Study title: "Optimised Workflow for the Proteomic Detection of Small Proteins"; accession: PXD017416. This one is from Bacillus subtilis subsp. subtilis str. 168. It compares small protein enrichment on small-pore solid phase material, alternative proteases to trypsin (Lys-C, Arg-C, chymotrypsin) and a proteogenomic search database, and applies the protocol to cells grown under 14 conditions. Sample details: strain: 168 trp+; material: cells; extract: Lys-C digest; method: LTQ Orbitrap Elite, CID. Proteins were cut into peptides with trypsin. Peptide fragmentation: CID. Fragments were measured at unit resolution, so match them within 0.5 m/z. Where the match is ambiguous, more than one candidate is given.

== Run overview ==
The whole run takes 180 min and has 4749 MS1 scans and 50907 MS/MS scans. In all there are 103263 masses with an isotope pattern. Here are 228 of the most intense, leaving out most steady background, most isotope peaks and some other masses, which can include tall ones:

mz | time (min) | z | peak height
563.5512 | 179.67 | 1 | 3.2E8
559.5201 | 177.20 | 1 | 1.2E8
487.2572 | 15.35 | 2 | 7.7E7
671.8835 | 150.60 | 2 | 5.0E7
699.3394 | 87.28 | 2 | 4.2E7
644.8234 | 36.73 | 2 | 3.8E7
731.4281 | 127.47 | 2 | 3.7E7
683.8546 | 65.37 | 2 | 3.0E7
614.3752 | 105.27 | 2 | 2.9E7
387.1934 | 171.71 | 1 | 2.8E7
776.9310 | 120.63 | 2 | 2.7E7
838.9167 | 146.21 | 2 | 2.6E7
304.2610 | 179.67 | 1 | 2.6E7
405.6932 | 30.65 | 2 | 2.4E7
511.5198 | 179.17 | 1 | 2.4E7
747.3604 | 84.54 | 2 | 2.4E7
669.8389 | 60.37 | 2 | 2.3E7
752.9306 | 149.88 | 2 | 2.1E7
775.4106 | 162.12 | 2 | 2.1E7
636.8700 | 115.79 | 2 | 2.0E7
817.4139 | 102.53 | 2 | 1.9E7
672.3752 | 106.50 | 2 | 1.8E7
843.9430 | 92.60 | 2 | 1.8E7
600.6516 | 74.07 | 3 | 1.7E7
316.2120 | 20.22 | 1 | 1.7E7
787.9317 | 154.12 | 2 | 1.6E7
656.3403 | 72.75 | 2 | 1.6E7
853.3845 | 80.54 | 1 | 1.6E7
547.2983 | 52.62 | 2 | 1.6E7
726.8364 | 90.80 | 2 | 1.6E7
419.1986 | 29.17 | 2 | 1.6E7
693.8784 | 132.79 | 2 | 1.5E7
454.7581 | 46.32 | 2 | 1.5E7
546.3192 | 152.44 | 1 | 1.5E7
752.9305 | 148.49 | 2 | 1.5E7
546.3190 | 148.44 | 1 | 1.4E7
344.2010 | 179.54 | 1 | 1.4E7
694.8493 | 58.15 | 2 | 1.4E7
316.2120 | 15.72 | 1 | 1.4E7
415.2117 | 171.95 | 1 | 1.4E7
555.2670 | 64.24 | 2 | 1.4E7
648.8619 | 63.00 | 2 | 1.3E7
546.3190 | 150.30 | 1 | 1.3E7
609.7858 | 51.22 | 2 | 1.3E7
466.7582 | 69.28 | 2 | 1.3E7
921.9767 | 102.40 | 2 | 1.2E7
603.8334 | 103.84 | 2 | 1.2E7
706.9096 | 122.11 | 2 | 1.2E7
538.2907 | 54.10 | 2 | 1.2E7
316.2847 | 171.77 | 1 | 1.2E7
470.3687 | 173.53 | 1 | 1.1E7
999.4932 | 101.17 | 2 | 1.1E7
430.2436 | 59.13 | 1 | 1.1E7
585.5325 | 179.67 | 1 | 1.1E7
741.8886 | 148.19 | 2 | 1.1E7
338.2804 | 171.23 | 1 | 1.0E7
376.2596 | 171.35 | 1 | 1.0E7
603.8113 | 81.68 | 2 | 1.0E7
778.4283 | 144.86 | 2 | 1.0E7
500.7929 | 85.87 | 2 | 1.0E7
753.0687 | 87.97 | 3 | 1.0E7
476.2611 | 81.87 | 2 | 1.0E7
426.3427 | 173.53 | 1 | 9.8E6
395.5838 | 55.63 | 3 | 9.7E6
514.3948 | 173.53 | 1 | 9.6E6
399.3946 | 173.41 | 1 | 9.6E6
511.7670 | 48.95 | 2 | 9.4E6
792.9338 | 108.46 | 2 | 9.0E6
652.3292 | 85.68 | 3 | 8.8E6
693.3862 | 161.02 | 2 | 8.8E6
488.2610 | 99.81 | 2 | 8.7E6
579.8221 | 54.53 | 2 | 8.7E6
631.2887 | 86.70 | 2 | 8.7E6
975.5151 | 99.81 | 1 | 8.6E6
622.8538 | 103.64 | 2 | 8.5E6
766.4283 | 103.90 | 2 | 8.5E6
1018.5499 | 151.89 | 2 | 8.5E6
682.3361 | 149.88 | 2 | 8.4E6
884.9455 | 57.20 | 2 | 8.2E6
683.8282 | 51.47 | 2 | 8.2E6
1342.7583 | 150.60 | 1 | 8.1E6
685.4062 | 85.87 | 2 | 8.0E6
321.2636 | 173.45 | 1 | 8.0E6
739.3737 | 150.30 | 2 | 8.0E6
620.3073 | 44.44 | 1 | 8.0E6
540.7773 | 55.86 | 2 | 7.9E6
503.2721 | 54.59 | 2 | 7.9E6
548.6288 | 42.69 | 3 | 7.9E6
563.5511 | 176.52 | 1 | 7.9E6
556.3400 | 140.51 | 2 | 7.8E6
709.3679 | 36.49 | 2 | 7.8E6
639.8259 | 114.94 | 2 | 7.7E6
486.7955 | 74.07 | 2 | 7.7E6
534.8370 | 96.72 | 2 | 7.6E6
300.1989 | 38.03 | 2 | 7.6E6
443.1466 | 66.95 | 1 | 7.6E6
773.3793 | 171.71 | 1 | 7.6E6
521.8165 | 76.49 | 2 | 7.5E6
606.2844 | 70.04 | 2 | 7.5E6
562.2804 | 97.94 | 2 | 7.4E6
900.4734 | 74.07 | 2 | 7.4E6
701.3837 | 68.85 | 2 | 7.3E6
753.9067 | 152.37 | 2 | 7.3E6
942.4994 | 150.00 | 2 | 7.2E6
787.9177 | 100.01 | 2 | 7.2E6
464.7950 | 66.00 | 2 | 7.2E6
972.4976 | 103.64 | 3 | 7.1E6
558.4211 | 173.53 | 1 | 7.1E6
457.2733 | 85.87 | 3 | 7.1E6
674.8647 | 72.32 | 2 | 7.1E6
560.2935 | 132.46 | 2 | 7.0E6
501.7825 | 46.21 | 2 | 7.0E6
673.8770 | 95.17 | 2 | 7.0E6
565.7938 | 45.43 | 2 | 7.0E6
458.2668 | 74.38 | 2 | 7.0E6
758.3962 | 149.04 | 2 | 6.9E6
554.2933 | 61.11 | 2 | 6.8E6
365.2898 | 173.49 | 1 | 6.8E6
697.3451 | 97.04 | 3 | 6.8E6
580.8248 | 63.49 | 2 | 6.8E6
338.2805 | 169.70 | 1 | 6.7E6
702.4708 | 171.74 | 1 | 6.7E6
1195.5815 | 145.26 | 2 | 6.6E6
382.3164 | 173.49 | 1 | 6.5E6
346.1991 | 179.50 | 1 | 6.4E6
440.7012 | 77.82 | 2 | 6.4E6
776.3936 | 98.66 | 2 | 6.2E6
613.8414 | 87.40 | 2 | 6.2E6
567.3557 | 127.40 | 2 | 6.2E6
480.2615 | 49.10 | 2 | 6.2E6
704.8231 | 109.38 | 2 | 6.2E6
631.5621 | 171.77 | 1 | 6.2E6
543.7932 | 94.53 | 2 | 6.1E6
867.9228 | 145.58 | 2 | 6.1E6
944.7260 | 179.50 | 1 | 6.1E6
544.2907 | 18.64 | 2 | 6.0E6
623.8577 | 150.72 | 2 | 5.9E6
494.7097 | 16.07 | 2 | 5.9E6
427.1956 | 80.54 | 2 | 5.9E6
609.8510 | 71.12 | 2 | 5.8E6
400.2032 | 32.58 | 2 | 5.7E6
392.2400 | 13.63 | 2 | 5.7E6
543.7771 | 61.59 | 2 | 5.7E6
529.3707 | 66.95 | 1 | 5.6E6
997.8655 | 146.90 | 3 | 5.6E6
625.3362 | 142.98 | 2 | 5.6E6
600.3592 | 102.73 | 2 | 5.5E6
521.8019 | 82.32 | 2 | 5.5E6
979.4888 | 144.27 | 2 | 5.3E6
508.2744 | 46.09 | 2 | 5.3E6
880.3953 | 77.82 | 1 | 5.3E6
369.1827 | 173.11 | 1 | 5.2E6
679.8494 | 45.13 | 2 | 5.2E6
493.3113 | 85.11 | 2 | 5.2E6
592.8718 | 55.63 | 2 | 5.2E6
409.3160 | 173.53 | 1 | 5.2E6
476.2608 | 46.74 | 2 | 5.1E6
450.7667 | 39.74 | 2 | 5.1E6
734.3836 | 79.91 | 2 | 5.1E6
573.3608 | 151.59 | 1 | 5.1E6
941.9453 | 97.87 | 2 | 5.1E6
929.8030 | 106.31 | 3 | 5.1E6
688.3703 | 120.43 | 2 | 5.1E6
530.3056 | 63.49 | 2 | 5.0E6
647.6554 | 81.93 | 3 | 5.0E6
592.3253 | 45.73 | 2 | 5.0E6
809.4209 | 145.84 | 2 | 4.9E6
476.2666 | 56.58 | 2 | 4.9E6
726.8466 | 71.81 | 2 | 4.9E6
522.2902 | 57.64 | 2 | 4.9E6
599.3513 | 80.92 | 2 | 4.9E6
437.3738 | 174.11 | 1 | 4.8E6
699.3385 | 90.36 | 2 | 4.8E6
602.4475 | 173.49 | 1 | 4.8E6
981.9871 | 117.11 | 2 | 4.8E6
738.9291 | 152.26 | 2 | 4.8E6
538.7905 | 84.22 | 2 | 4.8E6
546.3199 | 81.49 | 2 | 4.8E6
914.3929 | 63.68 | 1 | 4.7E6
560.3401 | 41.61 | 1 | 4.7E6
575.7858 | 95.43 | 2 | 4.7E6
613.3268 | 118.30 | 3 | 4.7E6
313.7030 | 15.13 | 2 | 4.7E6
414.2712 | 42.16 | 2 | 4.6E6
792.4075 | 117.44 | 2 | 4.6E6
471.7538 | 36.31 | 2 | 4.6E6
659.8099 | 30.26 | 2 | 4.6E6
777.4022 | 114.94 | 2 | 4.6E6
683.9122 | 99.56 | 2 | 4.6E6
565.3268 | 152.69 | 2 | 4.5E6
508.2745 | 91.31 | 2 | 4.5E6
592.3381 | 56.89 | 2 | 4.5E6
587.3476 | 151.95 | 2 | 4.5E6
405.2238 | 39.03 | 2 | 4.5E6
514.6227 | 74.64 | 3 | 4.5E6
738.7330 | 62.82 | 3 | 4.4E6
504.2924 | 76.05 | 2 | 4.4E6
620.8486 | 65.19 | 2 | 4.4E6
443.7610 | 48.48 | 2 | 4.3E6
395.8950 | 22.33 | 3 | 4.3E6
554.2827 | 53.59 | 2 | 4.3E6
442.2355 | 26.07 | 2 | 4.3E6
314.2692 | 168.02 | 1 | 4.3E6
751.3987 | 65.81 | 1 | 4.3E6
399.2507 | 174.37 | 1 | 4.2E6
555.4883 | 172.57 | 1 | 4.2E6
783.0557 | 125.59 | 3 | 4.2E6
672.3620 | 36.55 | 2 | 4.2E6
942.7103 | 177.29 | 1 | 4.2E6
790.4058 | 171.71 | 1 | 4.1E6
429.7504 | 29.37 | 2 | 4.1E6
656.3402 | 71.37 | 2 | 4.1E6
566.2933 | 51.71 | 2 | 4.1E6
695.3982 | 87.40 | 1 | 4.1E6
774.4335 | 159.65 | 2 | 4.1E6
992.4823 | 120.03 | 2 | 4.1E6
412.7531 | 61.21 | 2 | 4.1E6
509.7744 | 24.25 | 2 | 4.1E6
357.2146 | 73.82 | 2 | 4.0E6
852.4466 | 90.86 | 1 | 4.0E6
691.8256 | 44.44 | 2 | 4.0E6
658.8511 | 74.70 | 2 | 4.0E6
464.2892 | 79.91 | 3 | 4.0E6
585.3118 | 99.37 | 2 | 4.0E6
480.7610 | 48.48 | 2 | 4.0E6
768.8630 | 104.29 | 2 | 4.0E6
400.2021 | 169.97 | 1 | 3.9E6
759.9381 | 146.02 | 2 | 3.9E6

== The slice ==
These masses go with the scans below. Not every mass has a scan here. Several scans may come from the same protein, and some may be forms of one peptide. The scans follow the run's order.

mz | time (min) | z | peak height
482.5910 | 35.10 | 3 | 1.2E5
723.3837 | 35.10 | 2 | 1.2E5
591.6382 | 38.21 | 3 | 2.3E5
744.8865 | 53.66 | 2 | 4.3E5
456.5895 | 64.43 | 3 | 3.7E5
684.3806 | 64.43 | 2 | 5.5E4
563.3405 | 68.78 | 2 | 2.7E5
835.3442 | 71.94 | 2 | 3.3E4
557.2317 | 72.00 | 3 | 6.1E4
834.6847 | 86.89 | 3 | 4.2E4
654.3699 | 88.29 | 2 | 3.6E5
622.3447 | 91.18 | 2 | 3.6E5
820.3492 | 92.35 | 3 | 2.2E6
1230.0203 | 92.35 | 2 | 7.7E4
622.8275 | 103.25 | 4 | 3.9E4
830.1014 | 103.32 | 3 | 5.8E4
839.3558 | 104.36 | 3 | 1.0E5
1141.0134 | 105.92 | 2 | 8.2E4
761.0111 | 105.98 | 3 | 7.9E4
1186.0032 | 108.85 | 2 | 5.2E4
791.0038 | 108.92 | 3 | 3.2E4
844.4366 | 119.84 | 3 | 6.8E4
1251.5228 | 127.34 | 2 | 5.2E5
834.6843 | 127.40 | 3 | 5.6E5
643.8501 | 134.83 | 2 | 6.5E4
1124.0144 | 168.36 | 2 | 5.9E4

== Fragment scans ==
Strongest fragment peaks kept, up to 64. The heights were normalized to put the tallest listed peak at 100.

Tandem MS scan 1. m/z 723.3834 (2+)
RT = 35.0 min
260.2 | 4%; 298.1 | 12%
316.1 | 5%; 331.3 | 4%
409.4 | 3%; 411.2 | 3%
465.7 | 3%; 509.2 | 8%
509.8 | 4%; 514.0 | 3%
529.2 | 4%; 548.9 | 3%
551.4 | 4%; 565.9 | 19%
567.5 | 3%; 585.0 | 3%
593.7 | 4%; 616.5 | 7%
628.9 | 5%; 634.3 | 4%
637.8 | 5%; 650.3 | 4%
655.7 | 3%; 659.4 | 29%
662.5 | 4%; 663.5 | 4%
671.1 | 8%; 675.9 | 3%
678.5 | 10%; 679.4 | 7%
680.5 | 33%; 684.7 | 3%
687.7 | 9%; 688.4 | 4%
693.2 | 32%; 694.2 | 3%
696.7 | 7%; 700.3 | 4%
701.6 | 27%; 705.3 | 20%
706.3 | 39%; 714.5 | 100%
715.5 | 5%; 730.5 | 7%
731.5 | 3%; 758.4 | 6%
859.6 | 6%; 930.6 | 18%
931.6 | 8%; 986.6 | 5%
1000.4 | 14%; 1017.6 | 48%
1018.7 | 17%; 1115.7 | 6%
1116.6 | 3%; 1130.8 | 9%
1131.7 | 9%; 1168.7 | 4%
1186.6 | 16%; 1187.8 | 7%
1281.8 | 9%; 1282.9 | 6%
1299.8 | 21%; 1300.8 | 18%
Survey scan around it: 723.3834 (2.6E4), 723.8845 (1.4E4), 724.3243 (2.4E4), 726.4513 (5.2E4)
Proposed peptide: ESVISAENREAIK
How sure: 99%
Source protein: 5-amino-6-(5-phospho-D-ribitylamino)uracil phosphatase YwtE (ywtE, P96741)
Fragment annotation: 260.2 [y2], 298.1 [b3-18], 316.1 [b3], 331.3 [y3], 509.2 [y9^2], 565.9 [y10^2], 616.5 [y5], 659.4 [y12^2], 688.4 [a7], 714.5 [p-18^2], 730.5 [y6], 731.5 [y6 M+1], 859.6 [y7], 930.6 [y8], 931.6 [y8 M+1], 986.6 [b9], 1017.6 [y9], 1018.7 [y9 M+1], 1115.7 [b10], 1116.6 [b10 M+1], 1130.8 [y10], 1168.7 [b11-18], 1186.6 [b11], 1187.8 [b11 M+1], 1281.8 [b12-18], 1282.9 [b12-18 M+1], 1299.8 [b12], 1300.8 [b12 M+1]

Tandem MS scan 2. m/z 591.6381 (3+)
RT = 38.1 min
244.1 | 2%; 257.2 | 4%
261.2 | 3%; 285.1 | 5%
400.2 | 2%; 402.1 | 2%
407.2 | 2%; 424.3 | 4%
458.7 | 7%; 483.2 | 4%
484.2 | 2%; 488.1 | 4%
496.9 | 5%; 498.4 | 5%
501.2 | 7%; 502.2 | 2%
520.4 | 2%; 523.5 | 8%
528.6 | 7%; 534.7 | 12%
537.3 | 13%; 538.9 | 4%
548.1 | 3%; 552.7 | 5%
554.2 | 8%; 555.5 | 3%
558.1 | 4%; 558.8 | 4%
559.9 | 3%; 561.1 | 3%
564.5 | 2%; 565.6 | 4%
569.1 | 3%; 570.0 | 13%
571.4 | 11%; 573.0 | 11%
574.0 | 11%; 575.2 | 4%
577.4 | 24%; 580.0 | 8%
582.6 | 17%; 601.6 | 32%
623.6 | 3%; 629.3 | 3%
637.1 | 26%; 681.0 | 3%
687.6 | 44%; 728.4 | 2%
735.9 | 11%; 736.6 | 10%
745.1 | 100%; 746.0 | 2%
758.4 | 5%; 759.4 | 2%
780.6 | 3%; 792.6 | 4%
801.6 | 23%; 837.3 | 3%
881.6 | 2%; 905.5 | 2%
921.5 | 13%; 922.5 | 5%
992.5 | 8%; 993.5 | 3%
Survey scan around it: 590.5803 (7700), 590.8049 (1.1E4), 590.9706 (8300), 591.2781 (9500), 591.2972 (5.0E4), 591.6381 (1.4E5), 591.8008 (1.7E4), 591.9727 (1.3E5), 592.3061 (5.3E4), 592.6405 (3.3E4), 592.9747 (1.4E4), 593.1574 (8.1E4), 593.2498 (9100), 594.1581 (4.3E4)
Proposed peptide: (+43.01)-GALDTAGVENRAQGRSK
How sure: 85%
Source protein: Small ribosomal subunit protein uS12 (rpsL, P21472)
Fragment annotation: 257.2 [a3], 285.1 [b3], 400.2 [b4], 483.2 [b5-18], 501.2 [b5], 502.2 [b5 M+1], 523.5 [y9^2], 534.7 [y15^3], 554.2 [b6-18], 573.0 [y10^2], 601.6 [y11^2], 637.1 [y12^2], 687.6 [y13^2], 728.4 [b8], 735.9 [y14-18^2], 745.1 [y14^2], 801.6 [y15^2]

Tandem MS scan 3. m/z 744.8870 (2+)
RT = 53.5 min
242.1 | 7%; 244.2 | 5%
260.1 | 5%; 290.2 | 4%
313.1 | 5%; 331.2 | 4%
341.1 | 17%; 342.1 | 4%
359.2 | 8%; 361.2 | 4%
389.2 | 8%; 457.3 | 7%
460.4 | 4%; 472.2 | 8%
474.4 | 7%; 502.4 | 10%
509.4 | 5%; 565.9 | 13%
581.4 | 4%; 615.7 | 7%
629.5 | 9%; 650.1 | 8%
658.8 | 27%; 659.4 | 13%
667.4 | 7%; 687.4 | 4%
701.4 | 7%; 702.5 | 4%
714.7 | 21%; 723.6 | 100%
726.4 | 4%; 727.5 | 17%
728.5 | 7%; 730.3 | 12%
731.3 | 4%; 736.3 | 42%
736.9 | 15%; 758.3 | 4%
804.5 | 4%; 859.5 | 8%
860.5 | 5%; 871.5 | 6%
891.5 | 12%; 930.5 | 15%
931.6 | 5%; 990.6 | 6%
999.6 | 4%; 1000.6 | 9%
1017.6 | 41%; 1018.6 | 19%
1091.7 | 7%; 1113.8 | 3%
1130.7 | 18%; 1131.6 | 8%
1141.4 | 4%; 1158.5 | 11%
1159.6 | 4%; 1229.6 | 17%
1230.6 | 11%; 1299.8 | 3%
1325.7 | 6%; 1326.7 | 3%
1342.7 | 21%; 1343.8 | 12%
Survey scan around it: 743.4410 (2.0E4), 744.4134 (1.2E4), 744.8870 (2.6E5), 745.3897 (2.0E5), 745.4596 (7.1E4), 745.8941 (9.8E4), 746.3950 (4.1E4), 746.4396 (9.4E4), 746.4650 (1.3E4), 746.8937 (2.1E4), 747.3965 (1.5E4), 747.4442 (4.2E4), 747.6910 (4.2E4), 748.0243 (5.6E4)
Relative to scan 1, the neutral mass is about 43.01 Da heavier. The peaks in common include that scan's y6, y7, y8, y9, y9^2, y10 and y10^2. Shifted by that mass: that scan's b3 to 359.2, b10 to 1158.5, b11 to 1229.6, b12 to 1342.7.
Proposed peptide: (+43.01)-ESVISAENREAIK
How sure: 90%
Source protein: 5-amino-6-(5-phospho-D-ribitylamino)uracil phosphatase YwtE (ywtE, P96741)
Fragment annotation: 313.1 [y3-18], 341.1 [b3-18], 359.2 [b3], 460.4 [y4], 472.2 [b4], 509.4 [y9^2], 565.9 [y10^2], 650.1 [y12-18^2], 658.8 [y12^2], 730.3 [y6], 731.3 [y6 M+1], 736.3 [p-18^2], 859.5 [y7], 860.5 [y7 M+1], 930.5 [y8], 931.6 [y8 M+1], 999.6 [y9-18], 1000.6 [y9-17], 1017.6 [y9], 1018.6 [y9 M+1], 1130.7 [y10], 1131.6 [y10 M+1], 1141.4 [b10-17], 1158.5 [b10], 1159.6 [b10 M+1], 1229.6 [b11], 1230.6 [b11 M+1], 1299.8 [y12-17], 1325.7 [b12-17], 1326.7 [b12-17 M+1], 1342.7 [b12], 1343.8 [b12 M+1]

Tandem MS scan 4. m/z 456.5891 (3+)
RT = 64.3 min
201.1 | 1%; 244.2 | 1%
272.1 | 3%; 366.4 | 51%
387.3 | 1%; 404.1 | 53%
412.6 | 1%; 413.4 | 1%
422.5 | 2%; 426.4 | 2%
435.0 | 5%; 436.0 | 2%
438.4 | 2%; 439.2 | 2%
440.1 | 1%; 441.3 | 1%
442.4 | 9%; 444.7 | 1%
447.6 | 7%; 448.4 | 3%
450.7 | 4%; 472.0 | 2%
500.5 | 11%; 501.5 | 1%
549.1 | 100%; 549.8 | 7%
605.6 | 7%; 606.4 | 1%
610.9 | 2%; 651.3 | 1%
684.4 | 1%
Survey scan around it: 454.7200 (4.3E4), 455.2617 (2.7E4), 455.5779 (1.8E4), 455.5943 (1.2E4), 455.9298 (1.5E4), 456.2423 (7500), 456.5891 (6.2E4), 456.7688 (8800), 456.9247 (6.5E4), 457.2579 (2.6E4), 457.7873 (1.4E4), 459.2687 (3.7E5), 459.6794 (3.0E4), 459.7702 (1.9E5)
Proposed peptide: (+43.01)-DLPGVRYHIVR
How sure: 85%
Source protein: Small ribosomal subunit protein uS12 (rpsL, P21472)
Fragment annotation: 272.1 [b2], 366.4 [y9^3], 404.1 [y10^3], 450.7 [p-18^3], 500.5 [y8^2], 549.1 [y9^2], 605.6 [y10^2]

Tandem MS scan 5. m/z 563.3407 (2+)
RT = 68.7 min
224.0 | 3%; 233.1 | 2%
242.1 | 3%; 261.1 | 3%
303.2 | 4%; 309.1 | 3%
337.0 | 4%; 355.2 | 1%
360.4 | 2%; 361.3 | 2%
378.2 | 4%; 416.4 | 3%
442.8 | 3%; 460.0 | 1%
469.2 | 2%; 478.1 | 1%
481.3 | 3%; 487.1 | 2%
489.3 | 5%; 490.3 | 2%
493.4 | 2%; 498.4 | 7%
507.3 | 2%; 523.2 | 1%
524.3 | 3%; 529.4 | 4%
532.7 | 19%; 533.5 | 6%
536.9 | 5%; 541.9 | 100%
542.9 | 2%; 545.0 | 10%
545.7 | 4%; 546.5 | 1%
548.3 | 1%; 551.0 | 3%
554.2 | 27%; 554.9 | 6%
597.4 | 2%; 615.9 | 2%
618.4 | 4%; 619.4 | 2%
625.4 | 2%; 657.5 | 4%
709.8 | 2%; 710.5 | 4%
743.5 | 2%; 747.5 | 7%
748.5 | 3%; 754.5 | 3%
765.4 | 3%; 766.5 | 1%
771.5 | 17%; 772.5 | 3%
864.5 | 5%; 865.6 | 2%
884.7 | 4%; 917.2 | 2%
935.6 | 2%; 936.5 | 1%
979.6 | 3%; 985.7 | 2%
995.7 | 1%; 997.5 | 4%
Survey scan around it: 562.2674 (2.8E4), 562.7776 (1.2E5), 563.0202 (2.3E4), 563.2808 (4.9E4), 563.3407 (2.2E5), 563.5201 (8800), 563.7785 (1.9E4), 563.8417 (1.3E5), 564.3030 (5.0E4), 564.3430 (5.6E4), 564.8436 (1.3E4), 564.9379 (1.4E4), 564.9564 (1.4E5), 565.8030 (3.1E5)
Proposed peptide: (+43.01)-PTINQLIRK
How sure: 85%
Source protein: Small ribosomal subunit protein uS12 (rpsL, P21472)
Fragment annotation: 224.0 [b2-18], 242.1 [b2], 303.2 [y2], 416.4 [y3], 493.4 [y8^2], 529.4 [y4], 554.2 [p-18^2], 657.5 [y5], 710.5 [b6], 754.5 [y6-17], 771.5 [y6], 772.5 [y6 M+1], 884.7 [y7], 979.6 [b8], 985.7 [y8]

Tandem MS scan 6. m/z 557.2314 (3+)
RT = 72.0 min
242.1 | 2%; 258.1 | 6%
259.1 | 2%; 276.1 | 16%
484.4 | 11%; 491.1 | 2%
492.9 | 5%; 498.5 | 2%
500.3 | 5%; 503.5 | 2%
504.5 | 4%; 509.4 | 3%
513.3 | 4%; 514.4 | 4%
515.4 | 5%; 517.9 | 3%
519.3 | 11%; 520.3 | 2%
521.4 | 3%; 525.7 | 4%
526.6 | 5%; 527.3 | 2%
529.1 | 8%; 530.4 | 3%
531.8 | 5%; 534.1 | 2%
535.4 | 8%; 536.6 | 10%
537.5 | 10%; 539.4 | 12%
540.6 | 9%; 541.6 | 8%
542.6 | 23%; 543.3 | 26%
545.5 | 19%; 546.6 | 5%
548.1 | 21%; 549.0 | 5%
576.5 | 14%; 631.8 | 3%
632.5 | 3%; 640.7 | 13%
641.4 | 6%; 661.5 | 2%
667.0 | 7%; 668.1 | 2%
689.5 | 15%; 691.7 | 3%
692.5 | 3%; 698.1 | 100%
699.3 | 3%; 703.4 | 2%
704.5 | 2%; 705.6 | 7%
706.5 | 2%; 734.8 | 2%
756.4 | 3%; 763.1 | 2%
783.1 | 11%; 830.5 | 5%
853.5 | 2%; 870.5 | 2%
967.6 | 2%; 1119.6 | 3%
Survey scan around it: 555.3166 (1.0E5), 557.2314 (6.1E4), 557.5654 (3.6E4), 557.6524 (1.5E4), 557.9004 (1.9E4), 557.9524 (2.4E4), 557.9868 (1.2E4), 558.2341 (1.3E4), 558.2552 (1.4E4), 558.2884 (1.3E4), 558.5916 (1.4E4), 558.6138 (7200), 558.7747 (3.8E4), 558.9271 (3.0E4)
Proposed peptide: DC(+57.02)NEAIHYFEDEK
How sure: 99%
Source protein: Uncharacterized protein YkzW (ykzW, C0H410)
Fragment annotation: 276.1 [y2 or b2], 484.4 [y7^2], 519.3 [b4 or y12^3], 540.6 [y8^2], 576.5 [y9^2], 640.7 [y10^2 or b10^2], 698.1 [y11^2 or b11^2], 703.4 [b6], 830.5 [y6]

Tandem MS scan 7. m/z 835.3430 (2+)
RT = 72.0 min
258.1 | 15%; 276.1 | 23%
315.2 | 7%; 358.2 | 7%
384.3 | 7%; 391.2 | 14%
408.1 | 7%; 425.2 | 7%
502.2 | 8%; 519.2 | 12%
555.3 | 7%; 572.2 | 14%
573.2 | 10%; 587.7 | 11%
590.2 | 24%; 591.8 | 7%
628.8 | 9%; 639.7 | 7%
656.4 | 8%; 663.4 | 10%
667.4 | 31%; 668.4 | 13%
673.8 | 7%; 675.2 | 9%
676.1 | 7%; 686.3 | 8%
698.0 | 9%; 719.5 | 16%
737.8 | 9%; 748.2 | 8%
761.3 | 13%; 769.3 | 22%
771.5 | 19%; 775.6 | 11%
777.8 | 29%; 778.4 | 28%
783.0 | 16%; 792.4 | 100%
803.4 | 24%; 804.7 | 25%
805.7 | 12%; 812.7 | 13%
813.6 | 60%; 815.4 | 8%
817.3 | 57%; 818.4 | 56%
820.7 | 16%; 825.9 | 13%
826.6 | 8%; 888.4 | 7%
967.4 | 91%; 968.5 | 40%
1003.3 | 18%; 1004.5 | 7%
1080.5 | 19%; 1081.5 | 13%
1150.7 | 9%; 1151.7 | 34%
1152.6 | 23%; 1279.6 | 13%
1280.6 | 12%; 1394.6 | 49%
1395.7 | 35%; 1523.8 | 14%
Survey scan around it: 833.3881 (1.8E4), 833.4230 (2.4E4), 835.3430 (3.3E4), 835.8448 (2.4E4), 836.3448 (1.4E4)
Proposed peptide: DC(+57.02)NEAIHYFEDEK
How sure: 99%
Source protein: Uncharacterized protein YkzW (ykzW, C0H410)
Fragment annotation: 258.1 [b2-18], 276.1 [b2 or y2], 391.2 [y3], 519.2 [b4], 572.2 [b5-18], 590.2 [b5], 667.4 [y5], 668.4 [y5 M+1], 686.3 [b6-17], 698.0 [y11^2 or b11^2], 777.8 [y12^2], 826.6 [p-18^2], 967.4 [y7], 968.5 [y7 M+1], 1003.3 [b8], 1080.5 [y8], 1081.5 [y8 M+1], 1151.7 [y9], 1152.6 [y9 M+1], 1279.6 [b10], 1280.6 [y10], 1394.6 [y11], 1395.7 [y11 M+1]

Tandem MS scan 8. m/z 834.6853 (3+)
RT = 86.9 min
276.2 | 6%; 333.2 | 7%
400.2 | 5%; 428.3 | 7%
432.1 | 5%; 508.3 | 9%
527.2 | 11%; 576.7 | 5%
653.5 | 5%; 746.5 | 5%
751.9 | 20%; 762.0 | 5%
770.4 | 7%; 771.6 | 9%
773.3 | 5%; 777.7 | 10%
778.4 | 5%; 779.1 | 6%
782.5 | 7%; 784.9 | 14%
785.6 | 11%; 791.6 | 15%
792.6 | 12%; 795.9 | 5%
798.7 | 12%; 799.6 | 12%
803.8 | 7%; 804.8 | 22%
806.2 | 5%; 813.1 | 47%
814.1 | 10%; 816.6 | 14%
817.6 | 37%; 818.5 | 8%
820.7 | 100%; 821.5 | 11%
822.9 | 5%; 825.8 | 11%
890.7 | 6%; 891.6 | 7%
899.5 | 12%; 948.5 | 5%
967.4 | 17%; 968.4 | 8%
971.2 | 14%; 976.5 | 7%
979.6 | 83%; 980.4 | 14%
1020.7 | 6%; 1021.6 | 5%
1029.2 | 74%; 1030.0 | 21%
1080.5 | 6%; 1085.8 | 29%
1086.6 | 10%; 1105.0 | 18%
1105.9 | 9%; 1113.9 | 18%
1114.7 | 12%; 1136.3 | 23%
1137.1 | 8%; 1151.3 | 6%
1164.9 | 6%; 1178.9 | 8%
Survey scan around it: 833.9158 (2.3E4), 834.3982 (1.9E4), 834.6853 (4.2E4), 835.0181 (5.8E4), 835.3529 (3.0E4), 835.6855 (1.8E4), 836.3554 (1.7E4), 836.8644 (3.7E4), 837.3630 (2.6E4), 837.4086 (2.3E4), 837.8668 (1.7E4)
Relative to scan 7, the neutral mass is about 832.36 Da heavier. Shared peaks include that scan's y7, y8 and y12^2.
Proposed peptide: (+43.01)-MGTIVC(+57.02)QDC(+57.02)NEAIHYFEDEK
How sure: 70%
Source protein: Uncharacterized protein YkzW (ykzW, C0H410), if the peptide is right
Fragment annotation: 276.2 [y2], 333.2 [b3], 428.3 [b4-18], 527.2 [b5-18], 777.7 [y12^2], 899.5 [y14^2], 948.5 [b8], 967.4 [y7], 968.4 [y7 M+1], 979.6 [y15^2], 1029.2 [y16^2], 1080.5 [y8], 1085.8 [y17^2], 1105.0 [b18-18^2], 1113.9 [b18^2], 1136.3 [y18^2]

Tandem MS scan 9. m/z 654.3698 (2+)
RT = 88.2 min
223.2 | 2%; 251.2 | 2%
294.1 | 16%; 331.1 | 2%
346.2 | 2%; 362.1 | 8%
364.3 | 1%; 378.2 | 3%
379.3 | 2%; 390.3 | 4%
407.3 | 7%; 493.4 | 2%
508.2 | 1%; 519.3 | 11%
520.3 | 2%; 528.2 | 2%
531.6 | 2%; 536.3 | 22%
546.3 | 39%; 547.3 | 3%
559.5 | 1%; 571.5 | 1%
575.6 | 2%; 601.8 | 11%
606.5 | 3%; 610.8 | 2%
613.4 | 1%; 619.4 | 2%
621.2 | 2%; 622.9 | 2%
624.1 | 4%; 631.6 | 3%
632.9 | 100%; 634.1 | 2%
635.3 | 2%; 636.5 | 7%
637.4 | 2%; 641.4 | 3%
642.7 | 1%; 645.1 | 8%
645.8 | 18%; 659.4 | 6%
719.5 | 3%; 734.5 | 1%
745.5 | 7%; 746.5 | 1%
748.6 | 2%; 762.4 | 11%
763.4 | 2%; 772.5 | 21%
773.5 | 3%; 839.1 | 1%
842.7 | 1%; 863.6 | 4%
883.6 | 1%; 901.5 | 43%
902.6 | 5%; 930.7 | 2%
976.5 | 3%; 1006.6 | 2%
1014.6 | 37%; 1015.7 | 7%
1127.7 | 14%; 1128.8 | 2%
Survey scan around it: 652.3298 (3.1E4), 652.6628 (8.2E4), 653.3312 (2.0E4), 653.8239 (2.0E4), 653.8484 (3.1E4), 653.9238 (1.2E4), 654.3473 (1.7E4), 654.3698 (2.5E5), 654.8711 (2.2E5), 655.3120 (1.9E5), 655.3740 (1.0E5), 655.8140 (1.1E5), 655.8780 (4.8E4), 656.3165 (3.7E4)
Proposed peptide: (+43.01)-HIIEILPASSGK
How sure: 85%
Source protein: 5-amino-6-(5-phospho-D-ribitylamino)uracil phosphatase YwtE (ywtE, P96741)
Fragment annotation: 294.1 [b2], 378.2 [y4], 390.3 [b3-17], 407.3 [b3], 519.3 [b4-17], 520.3 [b4-17 M+1], 528.2 [y6-18], 536.3 [b4], 546.3 [y6], 547.3 [y6 M+1], 641.4 [y7-18], 645.1 [p-18^2], 659.4 [y7], 745.5 [b6-17], 746.5 [b6-17 M+1], 762.4 [b6], 763.4 [b6 M+1], 772.5 [y8], 773.5 [y8 M+1], 901.5 [y9], 1014.6 [y10], 1015.7 [y10 M+1], 1127.7 [y11], 1128.8 [y11 M+1]

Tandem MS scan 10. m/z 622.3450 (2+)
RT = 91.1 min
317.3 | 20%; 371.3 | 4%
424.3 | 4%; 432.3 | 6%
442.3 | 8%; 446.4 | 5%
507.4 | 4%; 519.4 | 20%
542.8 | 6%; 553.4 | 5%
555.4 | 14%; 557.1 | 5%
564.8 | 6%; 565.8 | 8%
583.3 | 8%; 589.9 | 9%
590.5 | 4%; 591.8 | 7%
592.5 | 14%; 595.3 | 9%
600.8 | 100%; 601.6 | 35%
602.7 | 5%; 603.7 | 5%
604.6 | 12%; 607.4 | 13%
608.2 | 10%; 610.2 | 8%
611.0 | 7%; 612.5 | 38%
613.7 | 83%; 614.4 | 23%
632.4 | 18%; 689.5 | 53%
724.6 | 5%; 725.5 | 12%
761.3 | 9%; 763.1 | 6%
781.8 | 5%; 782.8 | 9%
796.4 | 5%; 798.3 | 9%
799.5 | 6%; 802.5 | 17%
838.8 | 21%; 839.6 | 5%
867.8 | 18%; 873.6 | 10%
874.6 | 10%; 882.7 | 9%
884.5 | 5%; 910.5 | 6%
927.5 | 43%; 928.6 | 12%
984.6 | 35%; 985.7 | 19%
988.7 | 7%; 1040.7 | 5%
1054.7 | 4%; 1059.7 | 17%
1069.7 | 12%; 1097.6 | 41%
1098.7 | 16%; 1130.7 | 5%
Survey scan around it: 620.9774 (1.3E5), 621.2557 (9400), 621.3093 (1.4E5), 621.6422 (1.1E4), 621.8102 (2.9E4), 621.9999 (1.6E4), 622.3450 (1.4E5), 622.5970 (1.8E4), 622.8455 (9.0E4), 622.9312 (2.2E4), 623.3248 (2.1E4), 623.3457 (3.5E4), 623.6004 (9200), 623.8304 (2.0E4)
Proposed peptide: IAADALGLSDIGK
How sure: 90%
Source protein: Uncharacterized protein YvbH (yvbH, O32245)
Fragment annotation: 317.3 [y3], 371.3 [b4], 424.3 [b5-18], 432.3 [y4], 442.3 [b5], 519.4 [y5], 555.4 [b6], 565.8 [y12^2], 612.5 [b7], 613.7 [p-18^2], 632.4 [y6], 689.5 [y7], 725.5 [b8], 802.5 [y8], 873.6 [y9], 910.5 [b10-17], 927.5 [b10], 928.6 [b10 M+1], 988.7 [y10], 1040.7 [b11], 1059.7 [y11], 1097.6 [b12], 1098.7 [b12 M+1], 1130.7 [y12]

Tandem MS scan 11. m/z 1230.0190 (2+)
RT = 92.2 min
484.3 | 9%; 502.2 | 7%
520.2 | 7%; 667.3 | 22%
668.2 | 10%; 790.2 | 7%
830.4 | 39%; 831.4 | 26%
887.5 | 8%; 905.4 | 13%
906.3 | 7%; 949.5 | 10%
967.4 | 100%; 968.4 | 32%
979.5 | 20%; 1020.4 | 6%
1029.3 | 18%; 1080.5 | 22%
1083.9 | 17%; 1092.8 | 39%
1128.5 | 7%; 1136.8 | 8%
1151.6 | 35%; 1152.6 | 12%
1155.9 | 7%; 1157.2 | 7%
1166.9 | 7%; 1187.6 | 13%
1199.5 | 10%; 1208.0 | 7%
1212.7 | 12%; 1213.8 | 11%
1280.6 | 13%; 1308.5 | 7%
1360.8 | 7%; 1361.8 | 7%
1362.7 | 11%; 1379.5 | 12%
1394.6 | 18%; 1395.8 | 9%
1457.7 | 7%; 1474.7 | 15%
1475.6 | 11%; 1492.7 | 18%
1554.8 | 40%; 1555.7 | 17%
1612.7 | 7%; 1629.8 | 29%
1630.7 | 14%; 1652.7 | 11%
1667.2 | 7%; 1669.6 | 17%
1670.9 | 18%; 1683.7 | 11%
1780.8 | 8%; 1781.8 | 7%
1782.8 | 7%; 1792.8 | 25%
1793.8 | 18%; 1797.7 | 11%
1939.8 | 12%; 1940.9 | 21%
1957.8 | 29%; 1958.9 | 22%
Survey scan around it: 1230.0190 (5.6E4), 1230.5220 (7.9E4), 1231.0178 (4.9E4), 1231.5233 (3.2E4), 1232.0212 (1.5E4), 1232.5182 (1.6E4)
Compared with scan 7, this peptide measures about 789.35 Da heavier. Shared peaks include that scan's y5, y7, y8, y9, y10 and y11. Moved by the same mass: that scan's b4 to 1308.5 (b11 here), b5 to 1379.5 (b12 here), b8 to 1792.8 (b15 here).
Proposed peptide: MGTIVC(+57.02)QDC(+57.02)NEAIHYFEDEK
How sure: 99%
Source protein: Uncharacterized protein YkzW (ykzW, C0H410)
Fragment annotation: 484.3 [b5-18], 520.2 [y4], 667.3 [y5], 668.2 [y5 M+1], 830.4 [y6], 831.4 [y6 M+1], 887.5 [b8-18], 905.4 [b8], 906.3 [b8 M+1], 967.4 [y7], 968.4 [y7 M+1], 979.5 [y15^2], 1080.5 [y8], 1092.8 [b18^2], 1151.6 [y9], 1152.6 [y9 M+1], 1157.2 [b19^2], 1280.6 [y10], 1308.5 [b11], 1379.5 [b12], 1394.6 [y11], 1395.8 [y11 M+1], 1474.7 [b13-18], 1492.7 [b13], 1554.8 [y12], 1555.7 [y12 M+1], 1612.7 [b14-17], 1629.8 [b14], 1630.7 [b14 M+1], 1652.7 [y13-17], 1669.6 [y13], 1780.8 [y14-17], 1781.8 [y14-17 M+1], 1792.8 [b15], 1793.8 [b15 M+1], 1797.7 [y14], 1939.8 [b16], 1957.8 [y15], 1958.9 [y15 M+1]

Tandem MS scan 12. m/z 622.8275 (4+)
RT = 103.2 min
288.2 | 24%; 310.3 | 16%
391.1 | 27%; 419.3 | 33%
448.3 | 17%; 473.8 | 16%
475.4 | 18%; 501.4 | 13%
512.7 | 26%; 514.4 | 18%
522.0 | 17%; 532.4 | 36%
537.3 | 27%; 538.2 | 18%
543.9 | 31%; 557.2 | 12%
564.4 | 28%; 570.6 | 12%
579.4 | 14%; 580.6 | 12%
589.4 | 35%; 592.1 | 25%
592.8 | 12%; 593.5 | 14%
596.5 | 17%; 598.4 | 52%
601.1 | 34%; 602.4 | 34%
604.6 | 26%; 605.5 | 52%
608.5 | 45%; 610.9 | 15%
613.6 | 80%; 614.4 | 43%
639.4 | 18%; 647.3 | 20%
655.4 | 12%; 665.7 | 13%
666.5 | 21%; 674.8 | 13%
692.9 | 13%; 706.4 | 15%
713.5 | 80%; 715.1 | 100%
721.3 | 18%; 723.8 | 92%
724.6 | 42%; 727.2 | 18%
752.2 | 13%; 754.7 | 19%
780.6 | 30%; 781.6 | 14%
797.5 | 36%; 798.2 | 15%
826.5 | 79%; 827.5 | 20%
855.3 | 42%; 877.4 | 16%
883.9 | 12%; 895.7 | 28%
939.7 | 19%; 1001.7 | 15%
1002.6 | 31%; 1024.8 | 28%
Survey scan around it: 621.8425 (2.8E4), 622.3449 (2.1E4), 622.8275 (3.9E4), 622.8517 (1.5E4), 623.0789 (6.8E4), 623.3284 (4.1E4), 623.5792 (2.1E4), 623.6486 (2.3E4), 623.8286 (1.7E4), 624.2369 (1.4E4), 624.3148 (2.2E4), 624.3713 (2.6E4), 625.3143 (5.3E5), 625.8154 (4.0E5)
Proposed peptide: QFGIKPIPHIESVFDGGENIYK
How sure: 99%
Source protein: 5-amino-6-(5-phospho-D-ribitylamino)uracil phosphatase YwtE (ywtE, P96741)
Fragment annotation: 310.3 [y2], 391.1 [y7^2], 522.0 [y9^2], 532.4 [b14^3], 537.3 [y4], 608.5 [b17^3], 639.4 [y17^3], 665.7 [b12-18^2], 666.5 [y5], 674.8 [b12^2], 723.8 [y6 or b13^2], 780.6 [y7], 781.6 [y7 M+1], 797.5 [b14^2], 855.3 [b15^2], 883.9 [b16^2], 895.7 [y8], 1001.7 [b9-17]

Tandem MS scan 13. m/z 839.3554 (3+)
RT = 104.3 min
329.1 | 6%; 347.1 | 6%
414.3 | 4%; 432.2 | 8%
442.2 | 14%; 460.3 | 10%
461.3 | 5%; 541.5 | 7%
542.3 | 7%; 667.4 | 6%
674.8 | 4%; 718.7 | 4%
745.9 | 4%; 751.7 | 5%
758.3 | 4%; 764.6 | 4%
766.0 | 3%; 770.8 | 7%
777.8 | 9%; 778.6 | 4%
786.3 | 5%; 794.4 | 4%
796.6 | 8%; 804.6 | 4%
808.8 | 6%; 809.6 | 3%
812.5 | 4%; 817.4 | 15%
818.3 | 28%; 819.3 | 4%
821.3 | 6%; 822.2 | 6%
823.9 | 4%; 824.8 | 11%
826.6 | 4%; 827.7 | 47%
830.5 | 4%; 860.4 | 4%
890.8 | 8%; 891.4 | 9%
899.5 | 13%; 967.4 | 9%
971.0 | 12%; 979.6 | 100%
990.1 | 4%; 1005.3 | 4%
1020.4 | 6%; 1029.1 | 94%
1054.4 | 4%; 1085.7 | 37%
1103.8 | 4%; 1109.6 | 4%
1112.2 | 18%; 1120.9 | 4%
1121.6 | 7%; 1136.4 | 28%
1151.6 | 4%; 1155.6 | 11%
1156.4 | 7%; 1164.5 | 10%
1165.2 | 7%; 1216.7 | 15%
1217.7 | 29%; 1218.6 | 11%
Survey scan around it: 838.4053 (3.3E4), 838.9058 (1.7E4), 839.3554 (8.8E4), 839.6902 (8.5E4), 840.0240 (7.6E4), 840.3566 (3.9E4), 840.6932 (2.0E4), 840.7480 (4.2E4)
Against scan 11, the neutral mass is about 57.02 Da heavier. Shared peaks include scan 11's y5, y7, y9 and y15^2. Moved by the same mass, divided by the ion's charge: scan 11's b18^2 to 1120.9.
Proposed peptide: (+57.02)-MGTIVC(+57.02)QDC(+57.02)NEAIHYFEDEK
How sure: 75%
Lower-ranked matches: M(+57.02)GTIVC(+57.02)QDC(+57.02)NEAIHYFEDEK, probability 10%
Source protein: Uncharacterized protein YkzW (ykzW, C0H410)
Fragment annotation, taking the likeliest candidate: 329.1 [b3-18], 347.1 [b3], 432.2 [a4], 442.2 [b4-18], 460.3 [b4], 667.4 [y5], 777.8 [y12^2], 899.5 [y14^2], 967.4 [y7], 979.6 [y15^2], 1029.1 [y16^2], 1085.7 [y17^2], 1112.2 [b18-18^2], 1120.9 [b18^2], 1136.4 [y18^2], 1151.6 [y9], 1155.6 [y19-18^2], 1164.5 [y19^2]

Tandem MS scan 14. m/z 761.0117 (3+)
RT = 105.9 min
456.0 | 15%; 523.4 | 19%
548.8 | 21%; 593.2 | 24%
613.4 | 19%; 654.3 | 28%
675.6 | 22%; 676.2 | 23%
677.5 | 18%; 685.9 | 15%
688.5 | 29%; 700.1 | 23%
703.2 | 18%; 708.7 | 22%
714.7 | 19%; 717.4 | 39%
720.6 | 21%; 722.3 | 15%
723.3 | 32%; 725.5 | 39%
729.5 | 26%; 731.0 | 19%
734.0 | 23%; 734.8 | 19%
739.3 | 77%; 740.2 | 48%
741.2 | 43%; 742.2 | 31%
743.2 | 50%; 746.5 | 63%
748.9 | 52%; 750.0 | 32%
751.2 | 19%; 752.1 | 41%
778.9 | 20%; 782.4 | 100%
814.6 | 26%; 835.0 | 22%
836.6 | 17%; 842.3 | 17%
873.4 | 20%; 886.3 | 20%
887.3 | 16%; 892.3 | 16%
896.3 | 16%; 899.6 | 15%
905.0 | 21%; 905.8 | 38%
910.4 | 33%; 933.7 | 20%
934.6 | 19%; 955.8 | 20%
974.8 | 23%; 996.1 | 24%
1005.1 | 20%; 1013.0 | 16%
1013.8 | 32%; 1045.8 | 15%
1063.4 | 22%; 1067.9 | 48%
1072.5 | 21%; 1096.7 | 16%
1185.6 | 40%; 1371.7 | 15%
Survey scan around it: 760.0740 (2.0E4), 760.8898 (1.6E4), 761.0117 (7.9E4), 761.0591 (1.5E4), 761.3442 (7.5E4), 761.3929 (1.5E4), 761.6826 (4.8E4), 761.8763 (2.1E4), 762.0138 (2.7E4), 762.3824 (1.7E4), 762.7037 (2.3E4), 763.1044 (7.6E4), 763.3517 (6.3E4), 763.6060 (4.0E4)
Proposed peptide: SANPNEQTDDLWQGAMTQFK
How sure: 99%
Source protein: 5-amino-6-(5-phospho-D-ribitylamino)uracil phosphatase YwtE (ywtE, P96741)
Fragment annotation: 456.0 [y8^2], 523.4 [y4], 548.8 [y9^2], 593.2 [b11^2], 613.4 [b6], 654.3 [y5], 720.6 [y12^2], 723.3 [b7-18], 725.5 [y6], 778.9 [b14^2], 782.4 [y7], 814.6 [b15^2], 835.0 [y14^2], 842.3 [b8], 899.6 [y15^2], 910.4 [y8], 1005.1 [y17^2], 1067.9 [b19^2], 1072.5 [b10], 1096.7 [y9], 1185.6 [b11], 1371.7 [b12]

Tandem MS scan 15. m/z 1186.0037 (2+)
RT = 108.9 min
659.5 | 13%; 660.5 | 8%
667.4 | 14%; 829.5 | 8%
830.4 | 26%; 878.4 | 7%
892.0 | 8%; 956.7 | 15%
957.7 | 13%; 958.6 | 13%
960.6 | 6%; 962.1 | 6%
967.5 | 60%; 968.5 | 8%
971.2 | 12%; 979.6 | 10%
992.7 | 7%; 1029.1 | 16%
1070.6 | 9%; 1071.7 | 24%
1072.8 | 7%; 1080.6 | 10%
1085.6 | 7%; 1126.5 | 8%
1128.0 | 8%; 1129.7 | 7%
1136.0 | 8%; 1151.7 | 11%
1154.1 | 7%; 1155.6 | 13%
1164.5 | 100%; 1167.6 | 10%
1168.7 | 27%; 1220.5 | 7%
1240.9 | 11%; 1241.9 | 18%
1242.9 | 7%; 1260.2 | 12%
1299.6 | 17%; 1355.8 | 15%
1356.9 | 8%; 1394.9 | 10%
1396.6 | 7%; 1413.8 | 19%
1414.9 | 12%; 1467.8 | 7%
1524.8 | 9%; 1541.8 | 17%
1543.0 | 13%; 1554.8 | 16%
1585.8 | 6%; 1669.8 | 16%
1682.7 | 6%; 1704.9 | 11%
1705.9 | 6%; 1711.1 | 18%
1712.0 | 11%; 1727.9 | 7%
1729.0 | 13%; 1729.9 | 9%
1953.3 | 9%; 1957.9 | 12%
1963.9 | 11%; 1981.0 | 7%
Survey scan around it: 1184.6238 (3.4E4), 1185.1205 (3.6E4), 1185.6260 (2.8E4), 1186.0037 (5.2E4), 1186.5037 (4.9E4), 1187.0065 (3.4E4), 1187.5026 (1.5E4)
Compared with scan 11, the neutral mass is about 88.03 Da lighter. The peaks in common include scan 11's y7, y8, y9, y11, y12, y13, y15 and y15^2. Moved by the same mass: scan 11's b11 to 1220.5 (b10 here), b14 to 1541.8 (b13 here), b15 to 1704.9 (b14 here).
Proposed peptide: (+43.01)-GTIVC(+57.02)QDC(+57.02)NEAIHYFEDEK
How sure: 85%
Source protein: Uncharacterized protein YkzW (ykzW, C0H410)
Fragment annotation: 667.4 [y5], 830.4 [y6], 960.6 [b8-17], 967.5 [y7], 968.5 [y7 M+1], 979.6 [y15^2], 1029.1 [y16^2], 1080.6 [y8], 1085.6 [y17^2], 1136.0 [y18^2], 1151.7 [y9], 1220.5 [b10], 1394.9 [y11], 1541.8 [b13], 1543.0 [b13 M+1], 1554.8 [y12], 1669.8 [y13], 1704.9 [b14], 1705.9 [b14 M+1], 1957.9 [y15], 1963.9 [b16-17], 1981.0 [b16]

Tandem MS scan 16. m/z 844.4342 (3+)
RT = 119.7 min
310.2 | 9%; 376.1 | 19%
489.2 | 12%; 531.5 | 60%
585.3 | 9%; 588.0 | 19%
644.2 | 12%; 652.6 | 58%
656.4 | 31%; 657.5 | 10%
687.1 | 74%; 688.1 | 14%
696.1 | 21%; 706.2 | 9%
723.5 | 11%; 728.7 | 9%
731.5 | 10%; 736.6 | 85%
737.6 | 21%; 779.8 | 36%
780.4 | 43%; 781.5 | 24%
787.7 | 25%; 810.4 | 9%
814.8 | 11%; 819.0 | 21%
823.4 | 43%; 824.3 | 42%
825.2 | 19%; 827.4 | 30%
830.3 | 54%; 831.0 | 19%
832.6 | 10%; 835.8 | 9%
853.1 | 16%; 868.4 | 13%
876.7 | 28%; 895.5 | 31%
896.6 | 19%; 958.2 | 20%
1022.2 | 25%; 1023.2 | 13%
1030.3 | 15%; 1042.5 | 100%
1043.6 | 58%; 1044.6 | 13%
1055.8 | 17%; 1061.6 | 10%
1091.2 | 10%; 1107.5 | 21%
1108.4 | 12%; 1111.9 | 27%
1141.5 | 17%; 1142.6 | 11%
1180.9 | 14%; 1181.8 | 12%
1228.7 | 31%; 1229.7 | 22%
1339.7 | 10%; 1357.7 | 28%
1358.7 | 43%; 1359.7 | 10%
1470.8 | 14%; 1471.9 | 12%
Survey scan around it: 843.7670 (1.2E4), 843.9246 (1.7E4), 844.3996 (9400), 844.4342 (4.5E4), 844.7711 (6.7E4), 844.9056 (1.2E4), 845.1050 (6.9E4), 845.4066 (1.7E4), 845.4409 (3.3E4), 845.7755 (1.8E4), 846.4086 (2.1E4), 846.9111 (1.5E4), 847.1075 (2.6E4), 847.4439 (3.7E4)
Compared with scan 12, this peptide measures about 43.00 Da heavier. The peaks in common include that scan's y2, y7 and y8. Shifted by that mass, divided by the ion's charge: scan 12's b12^2 to 696.1, b14^2 to 819.0, b15^2 to 876.7.
Proposed peptide: (+43.01)-QFGIKPIPHIESVFDGGENIYK
How sure: 85%
Source protein: 5-amino-6-(5-phospho-D-ribitylamino)uracil phosphatase YwtE (ywtE, P96741)
Fragment annotation: 310.2 [y2], 376.1 [b3], 489.2 [b4], 531.5 [b9^2], 588.0 [b10^2], 652.6 [b11^2], 687.1 [b12-18^2], 696.1 [b12^2], 723.5 [y6], 780.4 [y7], 781.5 [y7 M+1], 787.7 [y21^3], 819.0 [b14^2], 827.4 [b7], 853.1 [y15^2], 876.7 [b15^2], 895.5 [y8], 896.6 [y8 M+1], 958.2 [y17^2], 1022.2 [y18^2], 1042.5 [y9], 1043.6 [y9 M+1], 1061.6 [b9], 1107.5 [y20^2], 1111.9 [b20^2], 1141.5 [y10], 1142.6 [y10 M+1], 1180.9 [y21^2], 1228.7 [y11], 1229.7 [y11 M+1], 1357.7 [y12], 1470.8 [y13]

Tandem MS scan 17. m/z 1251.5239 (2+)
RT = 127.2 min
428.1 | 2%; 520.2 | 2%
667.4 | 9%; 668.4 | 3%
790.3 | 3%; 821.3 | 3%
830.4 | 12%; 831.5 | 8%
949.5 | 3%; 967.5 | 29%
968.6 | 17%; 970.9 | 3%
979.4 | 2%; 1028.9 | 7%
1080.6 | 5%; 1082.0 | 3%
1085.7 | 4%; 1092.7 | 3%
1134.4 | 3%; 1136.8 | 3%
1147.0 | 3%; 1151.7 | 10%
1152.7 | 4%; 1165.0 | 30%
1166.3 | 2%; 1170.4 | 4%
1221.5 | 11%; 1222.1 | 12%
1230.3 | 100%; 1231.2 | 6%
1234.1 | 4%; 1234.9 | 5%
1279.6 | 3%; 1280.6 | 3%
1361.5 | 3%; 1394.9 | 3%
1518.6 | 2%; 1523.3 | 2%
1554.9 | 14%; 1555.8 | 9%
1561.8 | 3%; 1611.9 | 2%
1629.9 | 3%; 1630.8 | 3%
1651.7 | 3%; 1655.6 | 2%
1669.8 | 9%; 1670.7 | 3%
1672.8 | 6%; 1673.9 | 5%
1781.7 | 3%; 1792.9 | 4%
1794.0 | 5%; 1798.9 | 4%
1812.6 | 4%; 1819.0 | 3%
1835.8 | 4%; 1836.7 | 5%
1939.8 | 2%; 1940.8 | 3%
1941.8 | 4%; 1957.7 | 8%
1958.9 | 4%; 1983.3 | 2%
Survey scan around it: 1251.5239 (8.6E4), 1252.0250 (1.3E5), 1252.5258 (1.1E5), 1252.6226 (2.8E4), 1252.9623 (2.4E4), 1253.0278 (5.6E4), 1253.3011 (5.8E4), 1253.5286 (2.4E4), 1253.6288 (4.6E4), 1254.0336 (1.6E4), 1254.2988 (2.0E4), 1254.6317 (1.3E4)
Relative to scan 11, this peptide measures about 43.01 Da heavier. Recurring here: scan 11's y6, y7, y8, y9, y11, y12, y13 and y15. Moved by the same mass: that scan's b14 to 1672.8, b15 to 1835.8.
Proposed peptide: (+43.01)-MGTIVC(+57.02)QDC(+57.02)NEAIHYFEDEK
How sure: 85%
Source protein: Uncharacterized protein YkzW (ykzW, C0H410)
Fragment annotation: 520.2 [y4], 667.4 [y5], 668.4 [y5 M+1], 830.4 [y6], 831.5 [y6 M+1], 949.5 [y7-18], 967.5 [y7], 968.6 [y7 M+1], 1080.6 [y8], 1085.7 [y17^2], 1151.7 [y9], 1152.7 [y9 M+1], 1165.0 [y19^2], 1394.9 [y11], 1518.6 [b13-17], 1554.9 [y12], 1555.8 [y12 M+1], 1651.7 [y13-18], 1669.8 [y13], 1670.7 [y13 M+1], 1672.8 [b14], 1673.9 [b14 M+1], 1819.0 [b15-17], 1835.8 [b15], 1836.7 [b15 M+1], 1939.8 [y15-18], 1940.8 [y15-17], 1941.8 [y15-17 M+1], 1957.7 [y15], 1958.9 [y15 M+1]

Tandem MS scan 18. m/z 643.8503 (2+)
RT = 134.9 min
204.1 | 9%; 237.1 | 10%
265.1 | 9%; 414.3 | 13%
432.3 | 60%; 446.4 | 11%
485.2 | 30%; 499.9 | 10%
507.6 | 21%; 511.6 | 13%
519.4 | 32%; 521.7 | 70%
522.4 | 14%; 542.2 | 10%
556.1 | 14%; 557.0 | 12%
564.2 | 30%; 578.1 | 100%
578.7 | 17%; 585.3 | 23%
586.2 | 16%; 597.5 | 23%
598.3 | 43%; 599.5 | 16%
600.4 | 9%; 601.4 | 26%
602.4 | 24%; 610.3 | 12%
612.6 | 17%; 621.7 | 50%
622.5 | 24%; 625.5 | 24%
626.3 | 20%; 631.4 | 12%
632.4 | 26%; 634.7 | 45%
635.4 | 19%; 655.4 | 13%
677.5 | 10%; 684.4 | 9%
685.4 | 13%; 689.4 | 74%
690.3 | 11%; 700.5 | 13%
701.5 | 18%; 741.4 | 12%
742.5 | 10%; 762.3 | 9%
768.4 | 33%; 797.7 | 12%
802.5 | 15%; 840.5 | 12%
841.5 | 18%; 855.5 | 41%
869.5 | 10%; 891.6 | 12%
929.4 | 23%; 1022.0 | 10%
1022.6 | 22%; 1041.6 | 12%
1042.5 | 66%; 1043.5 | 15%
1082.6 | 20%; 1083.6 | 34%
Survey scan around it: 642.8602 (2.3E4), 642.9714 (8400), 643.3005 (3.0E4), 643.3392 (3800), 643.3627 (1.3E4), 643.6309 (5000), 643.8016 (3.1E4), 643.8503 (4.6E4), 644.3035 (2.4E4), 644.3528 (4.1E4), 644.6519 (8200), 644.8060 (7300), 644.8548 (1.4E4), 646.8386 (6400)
Relative to scan 10, this peptide measures about 43.01 Da heavier. The peaks in common include scan 10's y4, y5, y6, y7 and y8. Moved by the same mass: scan 10's b5 to 485.2, b6 to 598.3, b7 to 655.4, b8 to 768.4, b11 to 1083.6.
Proposed peptide: (+43.01)-IAADALGLSDIGK
How sure: 90%
Source protein: Uncharacterized protein YvbH (yvbH, O32245)
Fragment annotation: 204.1 [y2], 414.3 [b4 or y4-18], 432.3 [y4], 485.2 [b5], 519.4 [y5], 598.3 [b6], 632.4 [y6], 634.7 [p-18^2], 655.4 [b7], 689.4 [y7], 690.3 [y7 M+1], 768.4 [b8], 802.5 [y8], 855.5 [b9], 1083.6 [b11]

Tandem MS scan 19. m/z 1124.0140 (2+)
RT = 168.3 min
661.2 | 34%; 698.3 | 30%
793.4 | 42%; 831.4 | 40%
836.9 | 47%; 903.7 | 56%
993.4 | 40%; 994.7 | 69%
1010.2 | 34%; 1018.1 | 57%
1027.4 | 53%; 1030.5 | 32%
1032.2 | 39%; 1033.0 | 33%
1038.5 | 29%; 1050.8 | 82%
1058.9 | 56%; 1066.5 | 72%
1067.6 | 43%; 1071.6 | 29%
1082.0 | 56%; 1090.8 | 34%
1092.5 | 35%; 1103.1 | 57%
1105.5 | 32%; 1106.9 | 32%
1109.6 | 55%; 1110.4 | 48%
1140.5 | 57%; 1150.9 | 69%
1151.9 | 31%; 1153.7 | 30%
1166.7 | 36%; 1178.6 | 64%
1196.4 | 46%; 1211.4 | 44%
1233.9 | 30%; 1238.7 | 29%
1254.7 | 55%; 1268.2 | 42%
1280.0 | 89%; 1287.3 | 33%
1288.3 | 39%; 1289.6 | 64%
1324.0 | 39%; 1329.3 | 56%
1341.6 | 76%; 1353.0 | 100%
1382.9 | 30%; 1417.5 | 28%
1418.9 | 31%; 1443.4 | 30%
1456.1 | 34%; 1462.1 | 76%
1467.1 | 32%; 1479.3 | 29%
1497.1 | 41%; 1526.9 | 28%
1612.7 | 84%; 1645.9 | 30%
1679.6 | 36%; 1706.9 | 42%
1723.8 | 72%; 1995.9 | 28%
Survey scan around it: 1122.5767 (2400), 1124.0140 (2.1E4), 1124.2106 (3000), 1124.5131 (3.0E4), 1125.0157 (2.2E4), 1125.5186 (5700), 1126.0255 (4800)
Proposed peptide: (+43.01)-SNDENGVAYFIDQLLSGQYA
How sure: 40%
Source protein: 5-amino-6-(5-phospho-D-ribitylamino)uracil phosphatase YwtE (ywtE, P96741), if the peptide is right
Fragment annotation: 993.4 [b9], 994.7 [y9], 1140.5 [b10], 1254.7 [y11], 1417.5 [y12]

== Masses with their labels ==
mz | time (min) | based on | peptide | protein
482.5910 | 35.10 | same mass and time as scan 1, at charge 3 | ESVISAENREAIK | ywtE
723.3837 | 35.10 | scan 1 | ESVISAENREAIK | ywtE
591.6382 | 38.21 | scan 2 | (+43.01)-GALDTAGVENRAQGRSK | rpsL
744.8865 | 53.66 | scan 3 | (+43.01)-ESVISAENREAIK | ywtE
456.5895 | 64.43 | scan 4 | (+43.01)-DLPGVRYHIVR | rpsL
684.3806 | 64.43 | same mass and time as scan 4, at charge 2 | (+43.01)-DLPGVRYHIVR | rpsL
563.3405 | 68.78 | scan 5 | (+43.01)-PTINQLIRK | rpsL
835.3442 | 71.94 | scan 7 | DC(+57.02)NEAIHYFEDEK | ykzW
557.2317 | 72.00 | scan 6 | DC(+57.02)NEAIHYFEDEK | ykzW
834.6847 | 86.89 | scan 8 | (+43.01)-MGTIVC(+57.02)QDC(+57.02)NEAIHYFEDEK (uncertain) | ykzW, if the peptide is right
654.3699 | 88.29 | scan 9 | (+43.01)-HIIEILPASSGK | ywtE
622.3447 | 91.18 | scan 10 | IAADALGLSDIGK | yvbH
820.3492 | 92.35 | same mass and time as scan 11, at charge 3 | MGTIVC(+57.02)QDC(+57.02)NEAIHYFEDEK | ykzW
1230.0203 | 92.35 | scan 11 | MGTIVC(+57.02)QDC(+57.02)NEAIHYFEDEK | ykzW
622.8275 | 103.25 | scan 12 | QFGIKPIPHIESVFDGGENIYK | ywtE
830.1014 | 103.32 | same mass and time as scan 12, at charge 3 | QFGIKPIPHIESVFDGGENIYK | ywtE
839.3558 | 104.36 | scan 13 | (+57.02)-MGTIVC(+57.02)QDC(+57.02)NEAIHYFEDEK (site uncertain) | ykzW
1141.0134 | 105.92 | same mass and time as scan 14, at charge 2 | SANPNEQTDDLWQGAMTQFK | ywtE
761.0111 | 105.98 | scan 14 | SANPNEQTDDLWQGAMTQFK | ywtE
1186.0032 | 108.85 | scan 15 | (+43.01)-GTIVC(+57.02)QDC(+57.02)NEAIHYFEDEK | ykzW
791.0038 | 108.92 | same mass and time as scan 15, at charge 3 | (+43.01)-GTIVC(+57.02)QDC(+57.02)NEAIHYFEDEK | ykzW
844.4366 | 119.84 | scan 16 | (+43.01)-QFGIKPIPHIESVFDGGENIYK | ywtE
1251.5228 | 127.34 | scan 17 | (+43.01)-MGTIVC(+57.02)QDC(+57.02)NEAIHYFEDEK | ykzW
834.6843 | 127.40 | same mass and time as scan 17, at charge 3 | (+43.01)-MGTIVC(+57.02)QDC(+57.02)NEAIHYFEDEK | ykzW
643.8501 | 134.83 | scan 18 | (+43.01)-IAADALGLSDIGK | yvbH
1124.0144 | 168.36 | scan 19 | (+43.01)-SNDENGVAYFIDQLLSGQYA (only a guess) | ywtE, if the peptide is right

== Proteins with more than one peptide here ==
- Scans 1, 3, 9, 12, 14 and 16: 4 peptides of 5-amino-6-(5-phospho-D-ribitylamino)uracil phosphatase YwtE (ywtE, P96741). These scans cover residues 16-28, 126-167 and 199-210 of its 286 residues. Scan 19 may belong here too.
- Scans 2, 4 and 5: 3 peptides of Small ribosomal subunit protein uS12 (rpsL, P21472). These scans cover residues 2-10 and 102-129 of its 138 residues.
- Scans 6, 7, 11, 13, 15 and 17: 3 peptides of Uncharacterized protein YkzW (ykzW, C0H410). These scans cover residues 1-20 of its 39 residues. Scan 8 may belong here too.